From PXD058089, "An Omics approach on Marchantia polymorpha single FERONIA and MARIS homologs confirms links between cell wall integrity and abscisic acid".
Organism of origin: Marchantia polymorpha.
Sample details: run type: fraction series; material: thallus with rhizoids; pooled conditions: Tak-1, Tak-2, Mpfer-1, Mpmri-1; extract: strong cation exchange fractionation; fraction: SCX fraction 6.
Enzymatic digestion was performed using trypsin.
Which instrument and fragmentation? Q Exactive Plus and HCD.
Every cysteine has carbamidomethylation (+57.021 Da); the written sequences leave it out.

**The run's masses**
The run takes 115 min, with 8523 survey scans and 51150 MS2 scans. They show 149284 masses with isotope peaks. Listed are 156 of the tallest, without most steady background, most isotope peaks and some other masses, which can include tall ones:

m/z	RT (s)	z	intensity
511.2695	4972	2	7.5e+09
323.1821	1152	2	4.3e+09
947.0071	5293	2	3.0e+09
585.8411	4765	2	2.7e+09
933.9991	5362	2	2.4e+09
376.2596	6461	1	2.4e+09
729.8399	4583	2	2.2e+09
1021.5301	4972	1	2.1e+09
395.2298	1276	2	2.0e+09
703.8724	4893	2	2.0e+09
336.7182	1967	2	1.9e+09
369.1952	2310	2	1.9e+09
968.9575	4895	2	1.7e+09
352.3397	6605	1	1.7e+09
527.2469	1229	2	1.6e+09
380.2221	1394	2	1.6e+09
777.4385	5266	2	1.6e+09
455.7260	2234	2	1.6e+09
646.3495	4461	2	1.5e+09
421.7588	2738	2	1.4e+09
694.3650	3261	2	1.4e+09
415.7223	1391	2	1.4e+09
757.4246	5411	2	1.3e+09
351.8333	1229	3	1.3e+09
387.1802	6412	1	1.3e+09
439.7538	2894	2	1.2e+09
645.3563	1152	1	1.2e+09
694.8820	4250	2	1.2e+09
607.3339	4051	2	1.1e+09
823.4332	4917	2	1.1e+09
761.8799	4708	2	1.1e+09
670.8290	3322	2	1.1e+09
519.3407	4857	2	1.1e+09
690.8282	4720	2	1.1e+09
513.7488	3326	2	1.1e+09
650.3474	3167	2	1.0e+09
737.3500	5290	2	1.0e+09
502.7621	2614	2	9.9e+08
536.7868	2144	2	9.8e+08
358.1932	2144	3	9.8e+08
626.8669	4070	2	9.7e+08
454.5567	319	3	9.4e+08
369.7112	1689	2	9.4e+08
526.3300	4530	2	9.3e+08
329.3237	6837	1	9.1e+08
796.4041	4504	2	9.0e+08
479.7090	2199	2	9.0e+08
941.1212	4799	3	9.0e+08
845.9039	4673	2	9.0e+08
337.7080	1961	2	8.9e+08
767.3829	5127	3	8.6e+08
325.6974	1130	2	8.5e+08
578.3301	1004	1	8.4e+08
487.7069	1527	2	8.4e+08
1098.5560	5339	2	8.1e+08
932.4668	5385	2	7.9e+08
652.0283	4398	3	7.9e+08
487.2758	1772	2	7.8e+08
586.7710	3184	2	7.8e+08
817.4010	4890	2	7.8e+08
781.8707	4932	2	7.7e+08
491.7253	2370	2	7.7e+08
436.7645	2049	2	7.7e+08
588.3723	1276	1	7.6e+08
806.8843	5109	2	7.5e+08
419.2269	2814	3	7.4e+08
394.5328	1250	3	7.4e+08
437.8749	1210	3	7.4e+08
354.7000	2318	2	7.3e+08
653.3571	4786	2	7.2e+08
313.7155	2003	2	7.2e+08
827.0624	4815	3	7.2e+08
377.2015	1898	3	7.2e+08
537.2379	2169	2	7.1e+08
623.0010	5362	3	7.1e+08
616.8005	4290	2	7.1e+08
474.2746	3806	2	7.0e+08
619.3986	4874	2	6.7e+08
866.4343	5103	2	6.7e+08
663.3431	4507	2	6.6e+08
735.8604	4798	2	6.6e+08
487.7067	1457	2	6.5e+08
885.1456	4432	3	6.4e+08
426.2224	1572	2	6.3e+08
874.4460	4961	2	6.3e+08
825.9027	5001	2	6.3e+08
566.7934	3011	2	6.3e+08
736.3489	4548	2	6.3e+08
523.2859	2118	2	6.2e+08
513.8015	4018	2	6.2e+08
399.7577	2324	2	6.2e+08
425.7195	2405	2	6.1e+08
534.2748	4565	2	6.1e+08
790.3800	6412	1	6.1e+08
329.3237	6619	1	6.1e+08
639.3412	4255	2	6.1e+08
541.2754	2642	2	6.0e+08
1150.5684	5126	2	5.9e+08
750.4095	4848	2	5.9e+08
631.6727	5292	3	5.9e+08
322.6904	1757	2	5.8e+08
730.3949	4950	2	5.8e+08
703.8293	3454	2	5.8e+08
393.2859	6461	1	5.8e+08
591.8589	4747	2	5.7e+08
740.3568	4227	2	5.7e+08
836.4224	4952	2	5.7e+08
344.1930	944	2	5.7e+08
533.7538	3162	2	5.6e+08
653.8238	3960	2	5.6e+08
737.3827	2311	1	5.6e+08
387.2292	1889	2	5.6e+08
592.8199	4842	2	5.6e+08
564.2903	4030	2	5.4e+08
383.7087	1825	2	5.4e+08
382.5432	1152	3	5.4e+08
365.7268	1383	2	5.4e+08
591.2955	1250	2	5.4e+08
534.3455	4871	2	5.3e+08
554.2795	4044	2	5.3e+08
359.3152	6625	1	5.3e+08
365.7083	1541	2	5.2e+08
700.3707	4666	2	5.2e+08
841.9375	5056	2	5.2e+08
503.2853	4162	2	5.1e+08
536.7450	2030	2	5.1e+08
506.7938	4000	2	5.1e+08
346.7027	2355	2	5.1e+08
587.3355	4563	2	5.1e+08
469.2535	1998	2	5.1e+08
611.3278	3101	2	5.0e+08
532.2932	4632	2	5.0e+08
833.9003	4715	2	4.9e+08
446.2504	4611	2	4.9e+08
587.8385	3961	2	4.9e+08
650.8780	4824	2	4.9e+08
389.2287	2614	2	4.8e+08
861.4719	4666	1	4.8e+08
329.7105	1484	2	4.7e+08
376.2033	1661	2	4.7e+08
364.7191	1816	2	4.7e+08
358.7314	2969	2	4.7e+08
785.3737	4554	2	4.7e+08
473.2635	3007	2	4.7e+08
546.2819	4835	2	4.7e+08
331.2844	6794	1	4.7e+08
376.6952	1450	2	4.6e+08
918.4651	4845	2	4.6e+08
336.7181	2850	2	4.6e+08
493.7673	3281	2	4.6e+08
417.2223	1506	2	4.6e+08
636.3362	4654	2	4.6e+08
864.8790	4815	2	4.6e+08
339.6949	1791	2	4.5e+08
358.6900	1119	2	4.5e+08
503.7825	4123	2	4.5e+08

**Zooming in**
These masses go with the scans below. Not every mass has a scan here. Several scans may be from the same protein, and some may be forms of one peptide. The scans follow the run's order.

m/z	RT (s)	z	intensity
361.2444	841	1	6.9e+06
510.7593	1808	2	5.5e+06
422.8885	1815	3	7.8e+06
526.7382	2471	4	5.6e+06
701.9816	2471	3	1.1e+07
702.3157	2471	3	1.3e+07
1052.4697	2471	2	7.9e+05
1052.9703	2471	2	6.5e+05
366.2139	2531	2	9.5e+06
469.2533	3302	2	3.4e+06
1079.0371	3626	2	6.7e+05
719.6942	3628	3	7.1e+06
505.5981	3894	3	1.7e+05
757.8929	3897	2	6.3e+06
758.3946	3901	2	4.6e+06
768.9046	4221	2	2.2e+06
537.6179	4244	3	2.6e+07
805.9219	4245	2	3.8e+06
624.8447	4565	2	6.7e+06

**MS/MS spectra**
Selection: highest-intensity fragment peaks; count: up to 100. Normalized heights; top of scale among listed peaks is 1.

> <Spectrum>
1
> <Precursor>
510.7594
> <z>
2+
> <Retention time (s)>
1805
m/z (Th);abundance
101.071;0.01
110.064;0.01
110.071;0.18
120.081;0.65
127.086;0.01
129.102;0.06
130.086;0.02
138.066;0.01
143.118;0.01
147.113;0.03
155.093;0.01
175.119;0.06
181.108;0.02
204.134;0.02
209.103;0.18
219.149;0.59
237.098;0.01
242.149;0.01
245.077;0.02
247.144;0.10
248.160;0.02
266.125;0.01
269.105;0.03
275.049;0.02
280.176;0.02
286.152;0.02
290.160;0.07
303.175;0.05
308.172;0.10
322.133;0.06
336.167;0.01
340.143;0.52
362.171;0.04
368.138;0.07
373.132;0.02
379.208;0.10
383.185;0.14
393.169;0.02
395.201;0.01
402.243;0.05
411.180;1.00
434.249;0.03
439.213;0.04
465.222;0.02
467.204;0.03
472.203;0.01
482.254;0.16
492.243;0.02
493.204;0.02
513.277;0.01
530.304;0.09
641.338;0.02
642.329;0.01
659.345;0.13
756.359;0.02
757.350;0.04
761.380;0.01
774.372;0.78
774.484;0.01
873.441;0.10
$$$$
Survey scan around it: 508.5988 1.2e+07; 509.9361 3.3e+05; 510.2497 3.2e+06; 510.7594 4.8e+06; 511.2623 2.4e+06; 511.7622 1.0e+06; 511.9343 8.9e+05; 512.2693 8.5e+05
ID: FVDEQVQR
Probability correct: 0.99
Identified fragments:
mz,ion
101.071,immonium Q
120.081,immonium F
175.119,y1
219.149,a2
245.077,DE internal
247.144,b2
286.152,y2-NH3
303.175,y2
362.171,b3
373.132,DEQ internal
402.243,y3
472.203,VDEQ internal
513.277,y4-NH3
530.304,y4
641.338,y5-H2O
659.345,y5
756.359,y6-H2O
757.350,y6-NH3
774.372,y6
873.441,y7

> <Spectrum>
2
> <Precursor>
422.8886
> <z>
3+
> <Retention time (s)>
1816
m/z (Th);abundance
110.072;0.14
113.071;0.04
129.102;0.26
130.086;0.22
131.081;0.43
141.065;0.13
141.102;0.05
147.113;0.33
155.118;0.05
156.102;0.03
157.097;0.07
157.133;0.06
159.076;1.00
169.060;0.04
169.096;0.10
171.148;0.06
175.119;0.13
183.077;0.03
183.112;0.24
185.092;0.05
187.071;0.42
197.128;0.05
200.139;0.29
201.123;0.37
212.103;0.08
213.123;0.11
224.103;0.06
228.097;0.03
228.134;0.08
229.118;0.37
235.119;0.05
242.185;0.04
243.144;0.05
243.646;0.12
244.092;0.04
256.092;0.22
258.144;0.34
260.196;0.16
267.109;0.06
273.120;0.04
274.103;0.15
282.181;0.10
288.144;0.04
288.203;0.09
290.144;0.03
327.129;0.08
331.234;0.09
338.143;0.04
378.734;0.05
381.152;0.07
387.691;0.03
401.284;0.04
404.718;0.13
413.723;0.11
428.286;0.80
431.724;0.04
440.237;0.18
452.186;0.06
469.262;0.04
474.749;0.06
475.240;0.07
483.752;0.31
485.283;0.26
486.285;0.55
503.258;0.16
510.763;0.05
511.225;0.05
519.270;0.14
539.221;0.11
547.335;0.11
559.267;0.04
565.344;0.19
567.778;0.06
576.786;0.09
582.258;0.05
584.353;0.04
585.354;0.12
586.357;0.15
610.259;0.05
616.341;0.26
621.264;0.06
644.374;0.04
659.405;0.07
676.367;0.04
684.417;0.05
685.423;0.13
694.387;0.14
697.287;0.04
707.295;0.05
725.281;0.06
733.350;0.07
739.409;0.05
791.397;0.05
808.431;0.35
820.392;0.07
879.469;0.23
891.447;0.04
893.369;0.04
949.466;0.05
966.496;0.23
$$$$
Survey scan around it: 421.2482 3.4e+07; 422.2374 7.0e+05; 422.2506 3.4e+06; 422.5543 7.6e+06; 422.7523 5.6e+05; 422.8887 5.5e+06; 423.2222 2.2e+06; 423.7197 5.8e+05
ID: IDASANEHPALK as its M+1 isotope
Probability correct: 0.99
Identified fragments:
mz,ion
110.072,immonium H
129.102,y1-H2O
130.086,y1-NH3
147.113,y1
201.123,a2
229.118,b2
242.185,y2-H2O
256.092,DAS-H2O internal
260.196,y2
273.120,SAN internal
274.103,DAS internal
282.181,PAL internal
331.234,y3
381.152,NEH internal
404.718,y7²⁺
428.286,y4
431.724,y8-NH3²⁺
440.237,y8²⁺
452.186,ANEH internal
474.749,y9-H2O²⁺
475.240,y9-NH3²⁺
483.752,y9²⁺
510.763,y10-NH3²⁺
519.270,y10²⁺
565.344,y5
567.778,y11-H2O²⁺
576.786,y11²⁺
694.387,y6
791.397,y7-NH3
808.431,y7
879.469,y8
949.466,y9-NH3
966.496,y9

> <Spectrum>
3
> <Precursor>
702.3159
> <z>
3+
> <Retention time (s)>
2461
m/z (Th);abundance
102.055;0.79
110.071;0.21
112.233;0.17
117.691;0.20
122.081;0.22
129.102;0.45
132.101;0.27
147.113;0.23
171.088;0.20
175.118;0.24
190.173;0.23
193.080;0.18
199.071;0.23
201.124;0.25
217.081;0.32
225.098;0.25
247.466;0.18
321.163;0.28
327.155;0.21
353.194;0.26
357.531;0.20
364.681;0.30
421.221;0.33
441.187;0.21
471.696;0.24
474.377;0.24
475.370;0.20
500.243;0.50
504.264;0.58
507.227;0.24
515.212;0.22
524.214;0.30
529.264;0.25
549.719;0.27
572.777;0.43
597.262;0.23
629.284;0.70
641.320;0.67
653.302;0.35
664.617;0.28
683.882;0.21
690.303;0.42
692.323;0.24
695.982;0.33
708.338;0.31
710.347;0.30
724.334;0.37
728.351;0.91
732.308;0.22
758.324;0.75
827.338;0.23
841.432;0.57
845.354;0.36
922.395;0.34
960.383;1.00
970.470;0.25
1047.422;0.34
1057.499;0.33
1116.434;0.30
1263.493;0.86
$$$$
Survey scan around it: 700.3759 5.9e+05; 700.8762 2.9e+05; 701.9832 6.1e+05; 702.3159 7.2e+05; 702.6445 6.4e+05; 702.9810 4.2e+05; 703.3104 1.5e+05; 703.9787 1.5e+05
ID: DREVEESDSSEISHKDEL as its M+1 isotope
Probability correct: 0.99
Identified fragments:
mz,ion
102.055,immonium E
110.071,immonium H
132.101,y1
199.071,ES-H2O internal
201.124,IS internal
217.081,ES internal
225.098,SH internal
321.163,y5²⁺
364.681,y6²⁺
421.221,y7²⁺
471.696,b8-H2O²⁺
500.243,b4
504.264,y4
515.212,b9-H2O²⁺
524.214,b9²⁺
529.264,y9²⁺
572.777,y10²⁺
629.284,b5
641.320,y5
695.982,prec-H2O³⁺
710.347,y6-H2O
728.351,y6
732.308,b13²⁺
758.324,b6
827.338,b7-H2O
841.432,y7
845.354,b7
922.395,b16²⁺
960.383,b8
970.470,y8
1047.422,b9
1057.499,y9
1116.434,b10-H2O
1263.493,b11

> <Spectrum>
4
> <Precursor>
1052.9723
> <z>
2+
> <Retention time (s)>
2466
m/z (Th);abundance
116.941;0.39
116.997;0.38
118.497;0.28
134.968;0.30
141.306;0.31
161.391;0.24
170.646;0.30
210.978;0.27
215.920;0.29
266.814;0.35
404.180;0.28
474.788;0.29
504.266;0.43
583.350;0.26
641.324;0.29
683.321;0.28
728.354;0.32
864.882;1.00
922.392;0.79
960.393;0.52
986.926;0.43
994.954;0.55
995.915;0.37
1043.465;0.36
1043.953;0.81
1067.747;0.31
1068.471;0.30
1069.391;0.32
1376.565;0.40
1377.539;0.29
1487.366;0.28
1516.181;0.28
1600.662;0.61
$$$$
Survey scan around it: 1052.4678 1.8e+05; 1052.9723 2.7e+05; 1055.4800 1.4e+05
ID: DREVEESDSSEISHKDEL as its M+1 isotope
Probability correct: 0.90
Identified fragments:
mz,ion
504.266,y4
641.324,y5
728.354,y6
864.882,b15²⁺
922.392,b16²⁺
960.393,b8
986.926,b17²⁺
994.954,y17²⁺
1043.465,prec-H2O²⁺
1043.953,prec-NH3²⁺
1376.565,b12
1600.662,b14

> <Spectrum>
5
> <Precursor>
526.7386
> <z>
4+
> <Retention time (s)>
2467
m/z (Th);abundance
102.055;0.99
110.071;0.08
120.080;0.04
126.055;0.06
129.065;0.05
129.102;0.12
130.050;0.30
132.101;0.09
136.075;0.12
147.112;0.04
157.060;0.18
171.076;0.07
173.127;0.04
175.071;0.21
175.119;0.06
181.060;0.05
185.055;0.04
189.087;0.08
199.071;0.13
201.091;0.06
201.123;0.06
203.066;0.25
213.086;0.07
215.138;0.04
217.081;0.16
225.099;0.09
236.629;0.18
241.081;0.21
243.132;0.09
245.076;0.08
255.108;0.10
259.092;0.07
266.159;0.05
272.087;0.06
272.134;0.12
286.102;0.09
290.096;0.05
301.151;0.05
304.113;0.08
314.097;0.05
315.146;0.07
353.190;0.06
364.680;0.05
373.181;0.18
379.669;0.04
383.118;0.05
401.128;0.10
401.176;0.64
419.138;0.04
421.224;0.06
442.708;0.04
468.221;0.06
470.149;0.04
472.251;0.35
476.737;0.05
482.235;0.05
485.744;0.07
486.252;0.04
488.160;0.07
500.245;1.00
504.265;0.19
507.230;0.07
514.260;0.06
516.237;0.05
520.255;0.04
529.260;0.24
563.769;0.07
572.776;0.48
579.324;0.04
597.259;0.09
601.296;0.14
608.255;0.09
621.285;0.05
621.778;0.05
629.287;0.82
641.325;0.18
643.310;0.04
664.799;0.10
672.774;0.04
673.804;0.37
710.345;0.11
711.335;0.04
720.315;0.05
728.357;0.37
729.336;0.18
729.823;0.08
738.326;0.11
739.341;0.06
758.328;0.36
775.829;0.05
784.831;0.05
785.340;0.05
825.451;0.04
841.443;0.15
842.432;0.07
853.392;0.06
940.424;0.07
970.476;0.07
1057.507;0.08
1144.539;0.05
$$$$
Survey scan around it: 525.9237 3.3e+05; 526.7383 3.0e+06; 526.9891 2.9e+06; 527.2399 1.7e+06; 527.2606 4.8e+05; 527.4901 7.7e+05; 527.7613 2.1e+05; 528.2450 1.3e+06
ID: DREVEESDSSEISHKDEL
Probability correct: 0.99
Identified fragments:
mz,ion
102.055,immonium E
110.071,immonium H
132.101,y1
157.060,SS-H2O internal
173.127,IS-CO internal
175.071,SS internal
185.055,SD-H2O internal
189.087,ES-CO internal
199.071,ES-H2O internal
201.091,b3²⁺
201.123,IS internal
203.066,SD internal
217.081,ES internal
225.099,SH internal
241.081,EE-H2O internal
243.132,y2-H2O
245.076,DE internal
255.108,b2-NH3
259.092,EE internal
266.159,HK internal
272.087,SDS-H2O internal
272.134,b2
286.102,SSE-H2O internal
290.096,SDS internal
304.113,SSE internal
315.146,b5²⁺
353.190,SHK internal
364.680,y6²⁺
373.181,a3
379.669,b6²⁺
401.176,b3
419.138,ESDS internal
421.224,y7²⁺
468.221,SHKD internal
472.251,a4
476.737,y8-H2O²⁺
482.235,b4-H2O
485.744,y8²⁺
486.252,y4-H2O
500.245,b4
504.265,y4
514.260,REVE internal
520.255,y9-H2O²⁺
529.260,y9²⁺
563.769,y10-H2O²⁺
572.776,y10²⁺
601.296,a5
621.285,y11-H2O²⁺
621.778,y11-NH3²⁺
629.287,b5
641.325,y5
664.799,y12-H2O²⁺
673.804,y12²⁺
710.345,y6-H2O
711.335,y6-NH3
728.357,y6
738.326,y13²⁺
758.328,b6
841.443,y7
970.476,y8
1057.507,y9
1144.539,y10

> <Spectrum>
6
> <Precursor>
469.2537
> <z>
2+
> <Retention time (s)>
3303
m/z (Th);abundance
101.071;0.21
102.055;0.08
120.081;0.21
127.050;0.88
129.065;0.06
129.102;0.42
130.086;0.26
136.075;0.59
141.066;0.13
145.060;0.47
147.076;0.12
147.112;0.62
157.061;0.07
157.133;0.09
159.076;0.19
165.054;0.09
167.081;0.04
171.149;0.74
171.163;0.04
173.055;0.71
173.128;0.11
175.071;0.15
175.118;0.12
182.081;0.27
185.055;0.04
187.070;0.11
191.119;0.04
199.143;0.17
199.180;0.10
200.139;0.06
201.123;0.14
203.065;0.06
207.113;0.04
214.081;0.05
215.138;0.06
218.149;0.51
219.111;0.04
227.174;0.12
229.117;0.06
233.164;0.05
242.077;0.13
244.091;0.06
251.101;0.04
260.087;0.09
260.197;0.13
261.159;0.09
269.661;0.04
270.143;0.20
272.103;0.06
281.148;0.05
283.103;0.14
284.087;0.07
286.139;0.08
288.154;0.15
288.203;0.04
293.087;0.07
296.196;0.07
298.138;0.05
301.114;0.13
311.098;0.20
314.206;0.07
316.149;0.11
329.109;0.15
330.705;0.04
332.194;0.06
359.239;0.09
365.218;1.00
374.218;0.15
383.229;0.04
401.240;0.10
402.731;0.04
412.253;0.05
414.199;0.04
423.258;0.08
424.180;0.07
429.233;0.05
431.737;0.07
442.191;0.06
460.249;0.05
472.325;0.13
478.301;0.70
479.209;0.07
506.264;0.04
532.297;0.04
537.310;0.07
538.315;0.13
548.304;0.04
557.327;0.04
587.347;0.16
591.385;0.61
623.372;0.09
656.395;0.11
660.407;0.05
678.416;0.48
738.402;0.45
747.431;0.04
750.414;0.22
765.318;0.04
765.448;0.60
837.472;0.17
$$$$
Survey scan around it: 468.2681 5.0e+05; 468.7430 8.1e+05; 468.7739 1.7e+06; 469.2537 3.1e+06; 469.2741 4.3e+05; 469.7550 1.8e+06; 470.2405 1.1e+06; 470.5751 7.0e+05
ID: GDSSLIFAK
Probability correct: 0.99
Identified fragments:
mz,ion
120.081,immonium F
129.102,y1-H2O
130.086,y1-NH3
145.060,a2
147.076,SS-CO internal
147.112,y1
157.061,SS-H2O internal
173.055,b2
175.071,SS internal
185.055,DS-H2O internal
191.119,FA-CO internal
199.180,LI-CO internal
200.139,y2-H2O
201.123,y2-NH3
203.065,DS internal
218.149,y2
219.111,FA internal
227.174,LI internal
233.164,IF-CO internal
242.077,b3-H2O
260.087,b3
261.159,IF internal
270.143,SSL-H2O internal
288.154,SSL internal
296.196,y5²⁺
314.206,SLI internal
329.109,b4-H2O
330.705,y6-H2O²⁺
332.194,IFA internal
365.218,y3
383.229,y7²⁺
401.240,SSLI internal
431.737,y8-H2O²⁺
442.191,b5-H2O
460.249,prec-H2O²⁺
478.301,y4
591.385,y5
660.407,y6-H2O
678.416,y6
747.431,y7-H2O
765.448,y7
Probable second peptide in the scan: VVDSLYLK/2 at m/z 468.78, with b2 199.143, y2 260.197, y3 423.258, y5 623.372, y6 738.402, y7 837.472

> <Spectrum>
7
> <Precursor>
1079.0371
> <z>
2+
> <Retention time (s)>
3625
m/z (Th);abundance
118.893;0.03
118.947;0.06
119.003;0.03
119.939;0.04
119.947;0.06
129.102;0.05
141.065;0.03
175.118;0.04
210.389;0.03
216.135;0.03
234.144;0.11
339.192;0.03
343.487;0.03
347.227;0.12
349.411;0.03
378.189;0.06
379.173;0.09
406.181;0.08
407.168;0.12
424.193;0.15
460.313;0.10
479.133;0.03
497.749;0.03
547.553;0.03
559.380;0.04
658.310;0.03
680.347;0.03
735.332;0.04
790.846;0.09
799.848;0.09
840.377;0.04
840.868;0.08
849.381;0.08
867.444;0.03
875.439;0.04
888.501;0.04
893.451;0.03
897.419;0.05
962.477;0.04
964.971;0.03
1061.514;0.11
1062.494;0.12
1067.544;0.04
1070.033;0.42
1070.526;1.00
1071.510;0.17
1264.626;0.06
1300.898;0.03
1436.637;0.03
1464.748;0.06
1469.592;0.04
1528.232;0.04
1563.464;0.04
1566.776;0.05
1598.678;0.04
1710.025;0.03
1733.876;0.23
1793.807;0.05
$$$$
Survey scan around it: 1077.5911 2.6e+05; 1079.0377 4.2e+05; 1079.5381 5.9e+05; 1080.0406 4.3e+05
ID: QTGHPATTVSSSDEAEVILSK
Probability correct: 0.90
Identified fragments:
mz,ion
129.102,y1-H2O
216.135,y2-H2O
234.144,y2
347.227,y3
406.181,b4-H2O
407.168,b4-NH3
424.193,b4
460.313,y4
559.380,y5
735.332,b15²⁺
790.846,b16-H2O²⁺
799.848,b16²⁺
840.377,b17-H2O²⁺
840.868,b17-NH3²⁺
849.381,b17²⁺
867.444,y17²⁺
875.439,b9-H2O
888.501,y8
893.451,b9
897.419,b18-NH3²⁺
962.477,b19²⁺
1070.033,prec-H2O²⁺
1070.526,prec-NH3²⁺
1264.626,y12
1464.748,y14
1598.678,b16
1733.876,y17
1793.807,b18-NH3

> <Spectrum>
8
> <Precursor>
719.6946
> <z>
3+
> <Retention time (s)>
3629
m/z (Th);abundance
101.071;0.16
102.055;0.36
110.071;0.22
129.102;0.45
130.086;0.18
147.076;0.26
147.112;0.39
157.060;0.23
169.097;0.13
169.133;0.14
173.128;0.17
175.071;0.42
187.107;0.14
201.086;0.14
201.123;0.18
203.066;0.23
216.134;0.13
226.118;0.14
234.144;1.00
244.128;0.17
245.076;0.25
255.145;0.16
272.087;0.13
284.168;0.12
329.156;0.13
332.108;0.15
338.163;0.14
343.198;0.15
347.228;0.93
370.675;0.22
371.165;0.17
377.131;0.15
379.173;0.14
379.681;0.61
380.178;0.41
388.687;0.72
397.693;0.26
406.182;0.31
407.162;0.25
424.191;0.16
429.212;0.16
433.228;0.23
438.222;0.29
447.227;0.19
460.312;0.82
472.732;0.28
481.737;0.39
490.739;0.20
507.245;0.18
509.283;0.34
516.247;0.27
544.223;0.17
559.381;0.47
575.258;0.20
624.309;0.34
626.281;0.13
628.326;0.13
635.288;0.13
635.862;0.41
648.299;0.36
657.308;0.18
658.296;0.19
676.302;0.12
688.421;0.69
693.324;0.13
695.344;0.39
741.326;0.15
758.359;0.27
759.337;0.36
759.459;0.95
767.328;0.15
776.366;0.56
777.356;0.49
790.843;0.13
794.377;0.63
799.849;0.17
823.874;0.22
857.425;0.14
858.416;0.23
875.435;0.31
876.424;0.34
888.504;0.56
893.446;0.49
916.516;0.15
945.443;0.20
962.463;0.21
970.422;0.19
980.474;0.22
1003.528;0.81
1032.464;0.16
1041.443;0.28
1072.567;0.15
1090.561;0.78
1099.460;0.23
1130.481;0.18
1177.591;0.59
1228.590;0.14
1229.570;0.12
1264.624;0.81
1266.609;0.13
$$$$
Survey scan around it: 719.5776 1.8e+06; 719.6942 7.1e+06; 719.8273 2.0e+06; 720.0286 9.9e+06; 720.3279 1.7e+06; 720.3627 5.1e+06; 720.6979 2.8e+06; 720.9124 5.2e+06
The same neutral mass as scan 7, at another charge and at about the same time. Recurring here: that scan's b16²⁺, b19²⁺, y2, y3, y4, y5, y8 and y12.
ID: QTGHPATTVSSSDEAEVILSK
Probability correct: 0.99
Identified fragments:
mz,ion
101.071,a1
102.055,immonium E
110.071,immonium H
129.102,y1-H2O
130.086,y1-NH3
147.076,SS-CO internal
147.112,y1
157.060,SS-H2O internal
169.097,PA internal
173.128,TV-CO internal
175.071,SS internal
187.107,VS internal
201.086,EA internal
201.123,TV internal
203.066,SD internal
216.134,y2-H2O
234.144,y2
245.076,DE internal
332.108,SDE internal
338.163,b7-H2O²⁺
347.228,y3
377.131,SSSD internal
388.687,b8-H2O²⁺
397.693,b8²⁺
406.182,b4-H2O
407.162,b4-NH3
424.191,b4
438.222,b9-H2O²⁺
447.227,b9²⁺
460.312,y4
481.737,b10-H2O²⁺
490.739,b10²⁺
559.381,y5
575.258,b6-NH3
626.281,b13-H2O²⁺
635.288,b13²⁺
676.302,b7-NH3
688.421,y6
693.324,b7
759.459,y7
776.366,b8-H2O
777.356,b8-NH3
790.843,b16-H2O²⁺
794.377,b8
799.849,b16²⁺
875.435,b9-H2O
876.424,b9-NH3
888.504,y8
893.446,b9
962.463,b19²⁺
980.474,b10
1003.528,y9
1090.561,y10
1177.591,y11
1264.624,y12

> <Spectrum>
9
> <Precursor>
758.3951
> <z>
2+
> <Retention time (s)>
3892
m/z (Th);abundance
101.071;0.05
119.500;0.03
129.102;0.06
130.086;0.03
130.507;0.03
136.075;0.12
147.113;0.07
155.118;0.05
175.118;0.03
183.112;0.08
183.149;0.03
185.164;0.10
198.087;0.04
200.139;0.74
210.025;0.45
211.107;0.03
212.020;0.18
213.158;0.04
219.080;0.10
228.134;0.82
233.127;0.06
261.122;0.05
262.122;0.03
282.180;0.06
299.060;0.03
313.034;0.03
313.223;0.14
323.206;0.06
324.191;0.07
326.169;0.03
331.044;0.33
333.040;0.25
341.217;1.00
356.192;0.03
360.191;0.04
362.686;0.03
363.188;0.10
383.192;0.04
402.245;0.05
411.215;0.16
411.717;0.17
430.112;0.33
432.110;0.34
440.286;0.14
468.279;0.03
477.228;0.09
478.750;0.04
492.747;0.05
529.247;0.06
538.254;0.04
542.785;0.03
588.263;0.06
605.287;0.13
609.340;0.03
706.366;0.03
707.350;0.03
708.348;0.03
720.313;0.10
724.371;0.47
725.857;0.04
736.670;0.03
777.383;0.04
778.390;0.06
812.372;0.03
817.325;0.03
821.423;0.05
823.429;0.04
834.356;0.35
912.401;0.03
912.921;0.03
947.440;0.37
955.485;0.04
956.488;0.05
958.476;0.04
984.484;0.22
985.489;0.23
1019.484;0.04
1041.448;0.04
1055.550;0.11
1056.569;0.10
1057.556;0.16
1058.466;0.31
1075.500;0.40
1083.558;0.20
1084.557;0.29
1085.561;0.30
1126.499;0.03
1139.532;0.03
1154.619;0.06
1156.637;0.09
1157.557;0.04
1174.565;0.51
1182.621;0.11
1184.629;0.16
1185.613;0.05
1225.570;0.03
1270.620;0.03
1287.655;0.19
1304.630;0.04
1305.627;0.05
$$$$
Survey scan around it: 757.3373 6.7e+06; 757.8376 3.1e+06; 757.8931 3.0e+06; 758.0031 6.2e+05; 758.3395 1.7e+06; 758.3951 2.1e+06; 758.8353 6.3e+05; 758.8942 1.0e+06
ID: NLLVQLNDQNSEK as its M+1 isotope
Probability correct: 0.99
Identified fragments:
mz,ion
101.071,immonium Q
129.102,y1-H2O
130.086,y1-NH3
147.113,y1
185.164,LV-CO internal
200.139,a2
211.107,b2-NH3
213.158,LV internal
228.134,b2
313.223,a3
323.206,b3-H2O
324.191,b3-NH3
341.217,b3
356.192,QLN internal
363.188,y3
440.286,b4
477.228,y4
529.247,y9-H2O²⁺
538.254,y9²⁺
588.263,y5-NH3
605.287,y5
720.313,y6
817.325,y7-NH3
834.356,y7
947.440,y8
1058.466,y9-NH3
1075.500,y9
1174.565,y10
1270.620,y11-NH3
1287.655,y11

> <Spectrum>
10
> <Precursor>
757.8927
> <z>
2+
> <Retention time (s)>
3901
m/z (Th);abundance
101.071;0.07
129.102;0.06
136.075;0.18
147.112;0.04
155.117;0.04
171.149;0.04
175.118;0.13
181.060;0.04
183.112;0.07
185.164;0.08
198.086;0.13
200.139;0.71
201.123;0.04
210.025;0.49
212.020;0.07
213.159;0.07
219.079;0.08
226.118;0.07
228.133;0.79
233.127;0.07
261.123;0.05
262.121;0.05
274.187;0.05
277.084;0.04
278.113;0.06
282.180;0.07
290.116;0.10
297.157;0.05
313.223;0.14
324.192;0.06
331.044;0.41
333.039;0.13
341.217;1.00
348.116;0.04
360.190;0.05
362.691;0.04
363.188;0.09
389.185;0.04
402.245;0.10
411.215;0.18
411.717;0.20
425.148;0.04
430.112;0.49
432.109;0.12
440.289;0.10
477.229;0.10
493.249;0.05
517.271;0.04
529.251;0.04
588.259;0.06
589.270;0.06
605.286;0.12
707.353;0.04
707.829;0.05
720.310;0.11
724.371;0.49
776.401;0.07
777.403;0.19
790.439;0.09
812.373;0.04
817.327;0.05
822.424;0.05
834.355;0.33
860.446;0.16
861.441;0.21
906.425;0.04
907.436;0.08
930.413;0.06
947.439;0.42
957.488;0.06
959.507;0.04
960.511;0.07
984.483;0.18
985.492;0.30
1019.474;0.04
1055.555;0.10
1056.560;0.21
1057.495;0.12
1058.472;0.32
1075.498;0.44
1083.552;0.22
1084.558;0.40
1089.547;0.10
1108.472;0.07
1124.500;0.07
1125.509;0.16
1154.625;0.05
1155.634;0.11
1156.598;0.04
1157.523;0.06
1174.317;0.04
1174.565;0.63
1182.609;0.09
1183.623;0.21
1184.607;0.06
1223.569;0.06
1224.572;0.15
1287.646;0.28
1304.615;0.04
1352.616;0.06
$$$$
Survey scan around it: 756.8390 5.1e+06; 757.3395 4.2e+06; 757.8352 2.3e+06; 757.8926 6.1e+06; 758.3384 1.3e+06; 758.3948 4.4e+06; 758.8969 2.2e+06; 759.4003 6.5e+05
ID: NLLVQLNDQNSEK
Probability correct: 0.99
Identified fragments:
mz,ion
101.071,immonium Q
129.102,y1-H2O
147.112,y1
185.164,LV-CO internal
200.139,a2
213.159,LV internal
228.133,b2
313.223,a3
324.192,b3-NH3
341.217,b3
363.188,y3
440.289,b4
477.229,y4
529.251,y9-H2O²⁺
588.259,y5-NH3
605.286,y5
720.310,y6
817.327,y7-NH3
834.355,y7
930.413,y8-NH3
947.439,y8
1057.495,y9-H2O
1058.472,y9-NH3
1075.498,y9
1174.565,y10
1287.646,y11

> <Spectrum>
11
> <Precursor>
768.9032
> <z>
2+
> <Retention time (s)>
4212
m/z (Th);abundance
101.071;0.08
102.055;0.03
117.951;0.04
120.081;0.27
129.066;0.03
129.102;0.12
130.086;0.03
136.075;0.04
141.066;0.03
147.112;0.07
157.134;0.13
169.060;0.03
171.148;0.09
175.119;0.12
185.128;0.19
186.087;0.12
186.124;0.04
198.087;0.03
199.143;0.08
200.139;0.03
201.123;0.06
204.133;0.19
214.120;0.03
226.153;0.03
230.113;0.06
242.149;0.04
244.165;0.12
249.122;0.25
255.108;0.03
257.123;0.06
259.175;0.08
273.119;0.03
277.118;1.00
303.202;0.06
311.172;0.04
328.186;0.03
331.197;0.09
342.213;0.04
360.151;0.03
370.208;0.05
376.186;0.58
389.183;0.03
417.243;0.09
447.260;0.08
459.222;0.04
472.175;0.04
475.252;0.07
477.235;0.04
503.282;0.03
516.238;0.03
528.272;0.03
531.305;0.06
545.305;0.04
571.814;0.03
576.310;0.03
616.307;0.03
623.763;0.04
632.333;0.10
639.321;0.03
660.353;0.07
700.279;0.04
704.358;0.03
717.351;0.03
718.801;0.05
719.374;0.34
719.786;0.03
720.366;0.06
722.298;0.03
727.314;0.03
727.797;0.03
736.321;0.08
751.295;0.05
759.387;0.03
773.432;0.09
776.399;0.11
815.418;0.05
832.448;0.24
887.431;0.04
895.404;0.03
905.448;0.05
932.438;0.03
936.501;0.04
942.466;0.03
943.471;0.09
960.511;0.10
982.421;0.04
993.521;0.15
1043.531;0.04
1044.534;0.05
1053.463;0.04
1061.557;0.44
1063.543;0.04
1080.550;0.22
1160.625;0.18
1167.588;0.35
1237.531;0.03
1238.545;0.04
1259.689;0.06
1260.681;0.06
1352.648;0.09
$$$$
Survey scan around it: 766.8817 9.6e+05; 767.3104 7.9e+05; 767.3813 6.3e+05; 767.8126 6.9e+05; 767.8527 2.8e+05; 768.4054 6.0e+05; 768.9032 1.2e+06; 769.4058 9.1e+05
ID: FEVVTQLSSQNVGK as its M+1 isotope
Probability correct: 0.90
Identified fragments:
mz,ion
101.071,immonium Q
102.055,immonium E
120.081,immonium F
129.102,y1-H2O
130.086,y1-NH3
147.112,y1
171.148,VV-CO internal
186.124,y2-H2O
199.143,VV internal
201.123,VT internal
204.133,y2
214.120,NV internal
230.113,TQ internal
242.149,QL internal
249.122,a2
277.118,b2
303.202,y3
328.186,EVV internal
376.186,b3
417.243,y4
447.260,a4
475.252,b4
528.272,y5-NH3
545.305,y5
571.814,y11-H2O²⁺
576.310,b5
632.333,y6
704.358,b6
719.374,y7
759.387,prec-H2O²⁺
815.418,y8-NH3
832.448,y8
943.471,y9-NH3
960.511,y9
1043.531,y10-H2O
1044.534,y10-NH3
1061.557,y10
1160.625,y11
1259.689,y12
1260.681,y12+i

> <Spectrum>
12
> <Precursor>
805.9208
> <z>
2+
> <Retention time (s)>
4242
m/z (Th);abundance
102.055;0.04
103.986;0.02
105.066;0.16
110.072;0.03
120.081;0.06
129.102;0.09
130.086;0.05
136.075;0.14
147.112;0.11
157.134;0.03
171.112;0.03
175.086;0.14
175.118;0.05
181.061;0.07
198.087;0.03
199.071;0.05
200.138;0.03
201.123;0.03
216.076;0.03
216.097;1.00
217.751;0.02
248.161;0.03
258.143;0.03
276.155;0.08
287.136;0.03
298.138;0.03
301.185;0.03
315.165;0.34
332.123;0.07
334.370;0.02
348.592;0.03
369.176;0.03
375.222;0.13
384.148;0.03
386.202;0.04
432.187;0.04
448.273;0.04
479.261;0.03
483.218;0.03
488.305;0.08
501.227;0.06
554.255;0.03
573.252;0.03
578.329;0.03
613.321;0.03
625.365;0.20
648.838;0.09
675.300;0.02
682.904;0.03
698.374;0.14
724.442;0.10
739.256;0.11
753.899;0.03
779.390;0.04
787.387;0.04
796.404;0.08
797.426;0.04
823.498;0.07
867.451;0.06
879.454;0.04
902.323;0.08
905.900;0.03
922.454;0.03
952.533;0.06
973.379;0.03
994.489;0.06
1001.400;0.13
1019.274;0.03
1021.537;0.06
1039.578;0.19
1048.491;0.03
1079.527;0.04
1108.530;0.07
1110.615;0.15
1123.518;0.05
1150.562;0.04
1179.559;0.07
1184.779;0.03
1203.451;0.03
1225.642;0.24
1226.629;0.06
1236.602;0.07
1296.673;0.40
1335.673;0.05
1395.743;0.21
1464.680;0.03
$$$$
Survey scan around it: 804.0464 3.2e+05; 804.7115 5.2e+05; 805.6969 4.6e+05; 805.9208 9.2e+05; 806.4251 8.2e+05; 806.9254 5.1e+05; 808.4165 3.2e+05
ID: SQVADASEVVHIVEK
Probability correct: 0.99
Identified fragments:
mz,ion
102.055,immonium E
110.072,immonium H
129.102,y1-H2O
130.086,y1-NH3
147.112,y1
171.112,VA internal
198.087,b2-H2O
199.071,b2-NH3
216.097,b2
258.143,y2-H2O
276.155,y2
298.138,b3-NH3
315.165,b3
369.176,b4-NH3
375.222,y3
386.202,b4
479.261,HIVE internal
483.218,b5-H2O
488.305,y4
501.227,b5
554.255,b6-H2O
613.321,y11²⁺
625.365,y5
648.838,y12²⁺
698.374,y13²⁺
724.442,y6
753.899,y14-NH3²⁺
823.498,y7
952.533,y8
1039.578,y9
1110.615,y10
1123.518,b11
1225.642,y11
1236.602,b12
1296.673,y12
1335.673,b13
1395.743,y13

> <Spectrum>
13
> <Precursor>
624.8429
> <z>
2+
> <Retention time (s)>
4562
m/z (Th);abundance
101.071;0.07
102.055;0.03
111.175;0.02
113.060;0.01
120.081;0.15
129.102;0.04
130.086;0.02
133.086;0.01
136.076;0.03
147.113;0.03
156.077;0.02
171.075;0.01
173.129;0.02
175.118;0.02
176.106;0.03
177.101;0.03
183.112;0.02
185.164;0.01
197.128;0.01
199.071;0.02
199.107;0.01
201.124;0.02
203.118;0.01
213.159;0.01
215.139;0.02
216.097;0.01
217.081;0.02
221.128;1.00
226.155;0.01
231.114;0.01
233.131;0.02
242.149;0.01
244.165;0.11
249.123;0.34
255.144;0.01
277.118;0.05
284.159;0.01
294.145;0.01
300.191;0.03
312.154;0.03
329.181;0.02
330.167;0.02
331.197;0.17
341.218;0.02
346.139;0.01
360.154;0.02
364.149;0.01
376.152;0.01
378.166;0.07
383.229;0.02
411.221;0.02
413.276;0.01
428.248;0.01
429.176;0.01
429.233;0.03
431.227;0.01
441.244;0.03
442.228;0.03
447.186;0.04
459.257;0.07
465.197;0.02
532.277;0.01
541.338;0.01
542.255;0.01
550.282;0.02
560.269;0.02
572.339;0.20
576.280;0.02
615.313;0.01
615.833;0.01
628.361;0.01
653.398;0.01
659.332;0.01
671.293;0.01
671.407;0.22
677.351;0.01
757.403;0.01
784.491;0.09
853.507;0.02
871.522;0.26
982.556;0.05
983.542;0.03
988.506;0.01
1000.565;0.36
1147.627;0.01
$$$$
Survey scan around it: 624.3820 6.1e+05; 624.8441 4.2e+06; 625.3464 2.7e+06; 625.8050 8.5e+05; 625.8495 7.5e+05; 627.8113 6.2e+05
ID: TFESLVLQSPK
Probability correct: 0.99
Identified fragments:
mz,ion
101.071,immonium Q
102.055,immonium E
120.081,immonium F
129.102,y1-H2O
130.086,y1-NH3
147.113,y1
173.129,SL-CO internal
183.112,SL-H2O internal
185.164,LV-CO internal
199.071,ES-H2O internal
201.124,SL internal
213.159,LV internal
216.097,QS internal
217.081,ES internal
221.128,a2
226.155,y2-H2O
231.114,b2-H2O
242.149,LQ internal
244.165,y2
249.123,b2
277.118,FE internal
300.191,SLV internal
312.154,ESL-H2O internal
329.181,LQS internal
330.167,ESL internal
331.197,y3
341.218,VLQ internal
346.139,FES-H2O internal
360.154,b3-H2O
364.149,FES internal
378.166,b3
413.276,SLVL internal
428.248,VLQS internal
429.233,ESLV internal
441.244,y4-H2O
442.228,y4-NH3
447.186,b4-H2O
459.257,y4
465.197,b4
560.269,b5-H2O
572.339,y5
615.833,prec-H2O²⁺
653.398,y6-H2O
659.332,b6-H2O
671.407,y6
677.351,b6
784.491,y7
853.507,y8-H2O
871.522,y8
982.556,y9-H2O
983.542,y9-NH3
1000.565,y9
1147.627,y10

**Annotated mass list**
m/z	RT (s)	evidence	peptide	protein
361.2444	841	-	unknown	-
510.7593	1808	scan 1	FVDEQVQR	protein disulfide-isomerase (A0AAF6BLQ0)
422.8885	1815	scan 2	IDASANEHPALK as its M+1 isotope	protein disulfide-isomerase (A0AAF6BLQ0)
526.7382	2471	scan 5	DREVEESDSSEISHKDEL	protein disulfide-isomerase (A0AAF6BLQ0)
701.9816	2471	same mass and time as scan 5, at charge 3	DREVEESDSSEISHKDEL	protein disulfide-isomerase (A0AAF6BLQ0)
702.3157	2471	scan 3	DREVEESDSSEISHKDEL as its M+1 isotope	protein disulfide-isomerase (A0AAF6BLQ0)
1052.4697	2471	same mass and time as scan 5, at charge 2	DREVEESDSSEISHKDEL	protein disulfide-isomerase (A0AAF6BLQ0)
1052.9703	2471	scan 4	DREVEESDSSEISHKDEL as its M+1 isotope	protein disulfide-isomerase (A0AAF6BLQ0)
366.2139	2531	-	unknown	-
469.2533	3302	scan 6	GDSSLIFAK	protein disulfide-isomerase (A0AAF6BLQ0)
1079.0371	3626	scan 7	QTGHPATTVSSSDEAEVILSK	protein disulfide-isomerase (A0AAF6BLQ0)
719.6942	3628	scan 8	QTGHPATTVSSSDEAEVILSK	protein disulfide-isomerase (A0AAF6BLQ0)
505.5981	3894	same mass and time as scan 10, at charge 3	NLLVQLNDQNSEK	protein disulfide-isomerase (A0AAF6BLQ0)
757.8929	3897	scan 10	NLLVQLNDQNSEK	protein disulfide-isomerase (A0AAF6BLQ0)
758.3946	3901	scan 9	NLLVQLNDQNSEK as its M+1 isotope	protein disulfide-isomerase (A0AAF6BLQ0)
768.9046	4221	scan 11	FEVVTQLSSQNVGK as its M+1 isotope	protein disulfide-isomerase (A0AAF6BLQ0)
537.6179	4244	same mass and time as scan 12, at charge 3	SQVADASEVVHIVEK	protein disulfide-isomerase (A0AAF6BLQ0)
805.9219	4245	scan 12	SQVADASEVVHIVEK	protein disulfide-isomerase (A0AAF6BLQ0)
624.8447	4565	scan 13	TFESLVLQSPK	protein disulfide-isomerase (A0AAF6BLQ0)

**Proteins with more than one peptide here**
- Scans 1, 2, 3, 4, 5, 6, 7, 8, 9, 10, 11, 12 and 13: 9 peptides of protein disulfide-isomerase (Mp_5g24090, A0AAF6BLQ0). These scans cover residues 65-77, 170-190, 275-288, 412-422, 452-472, 506-513, 591-605 and 609-626 of its 626 residues.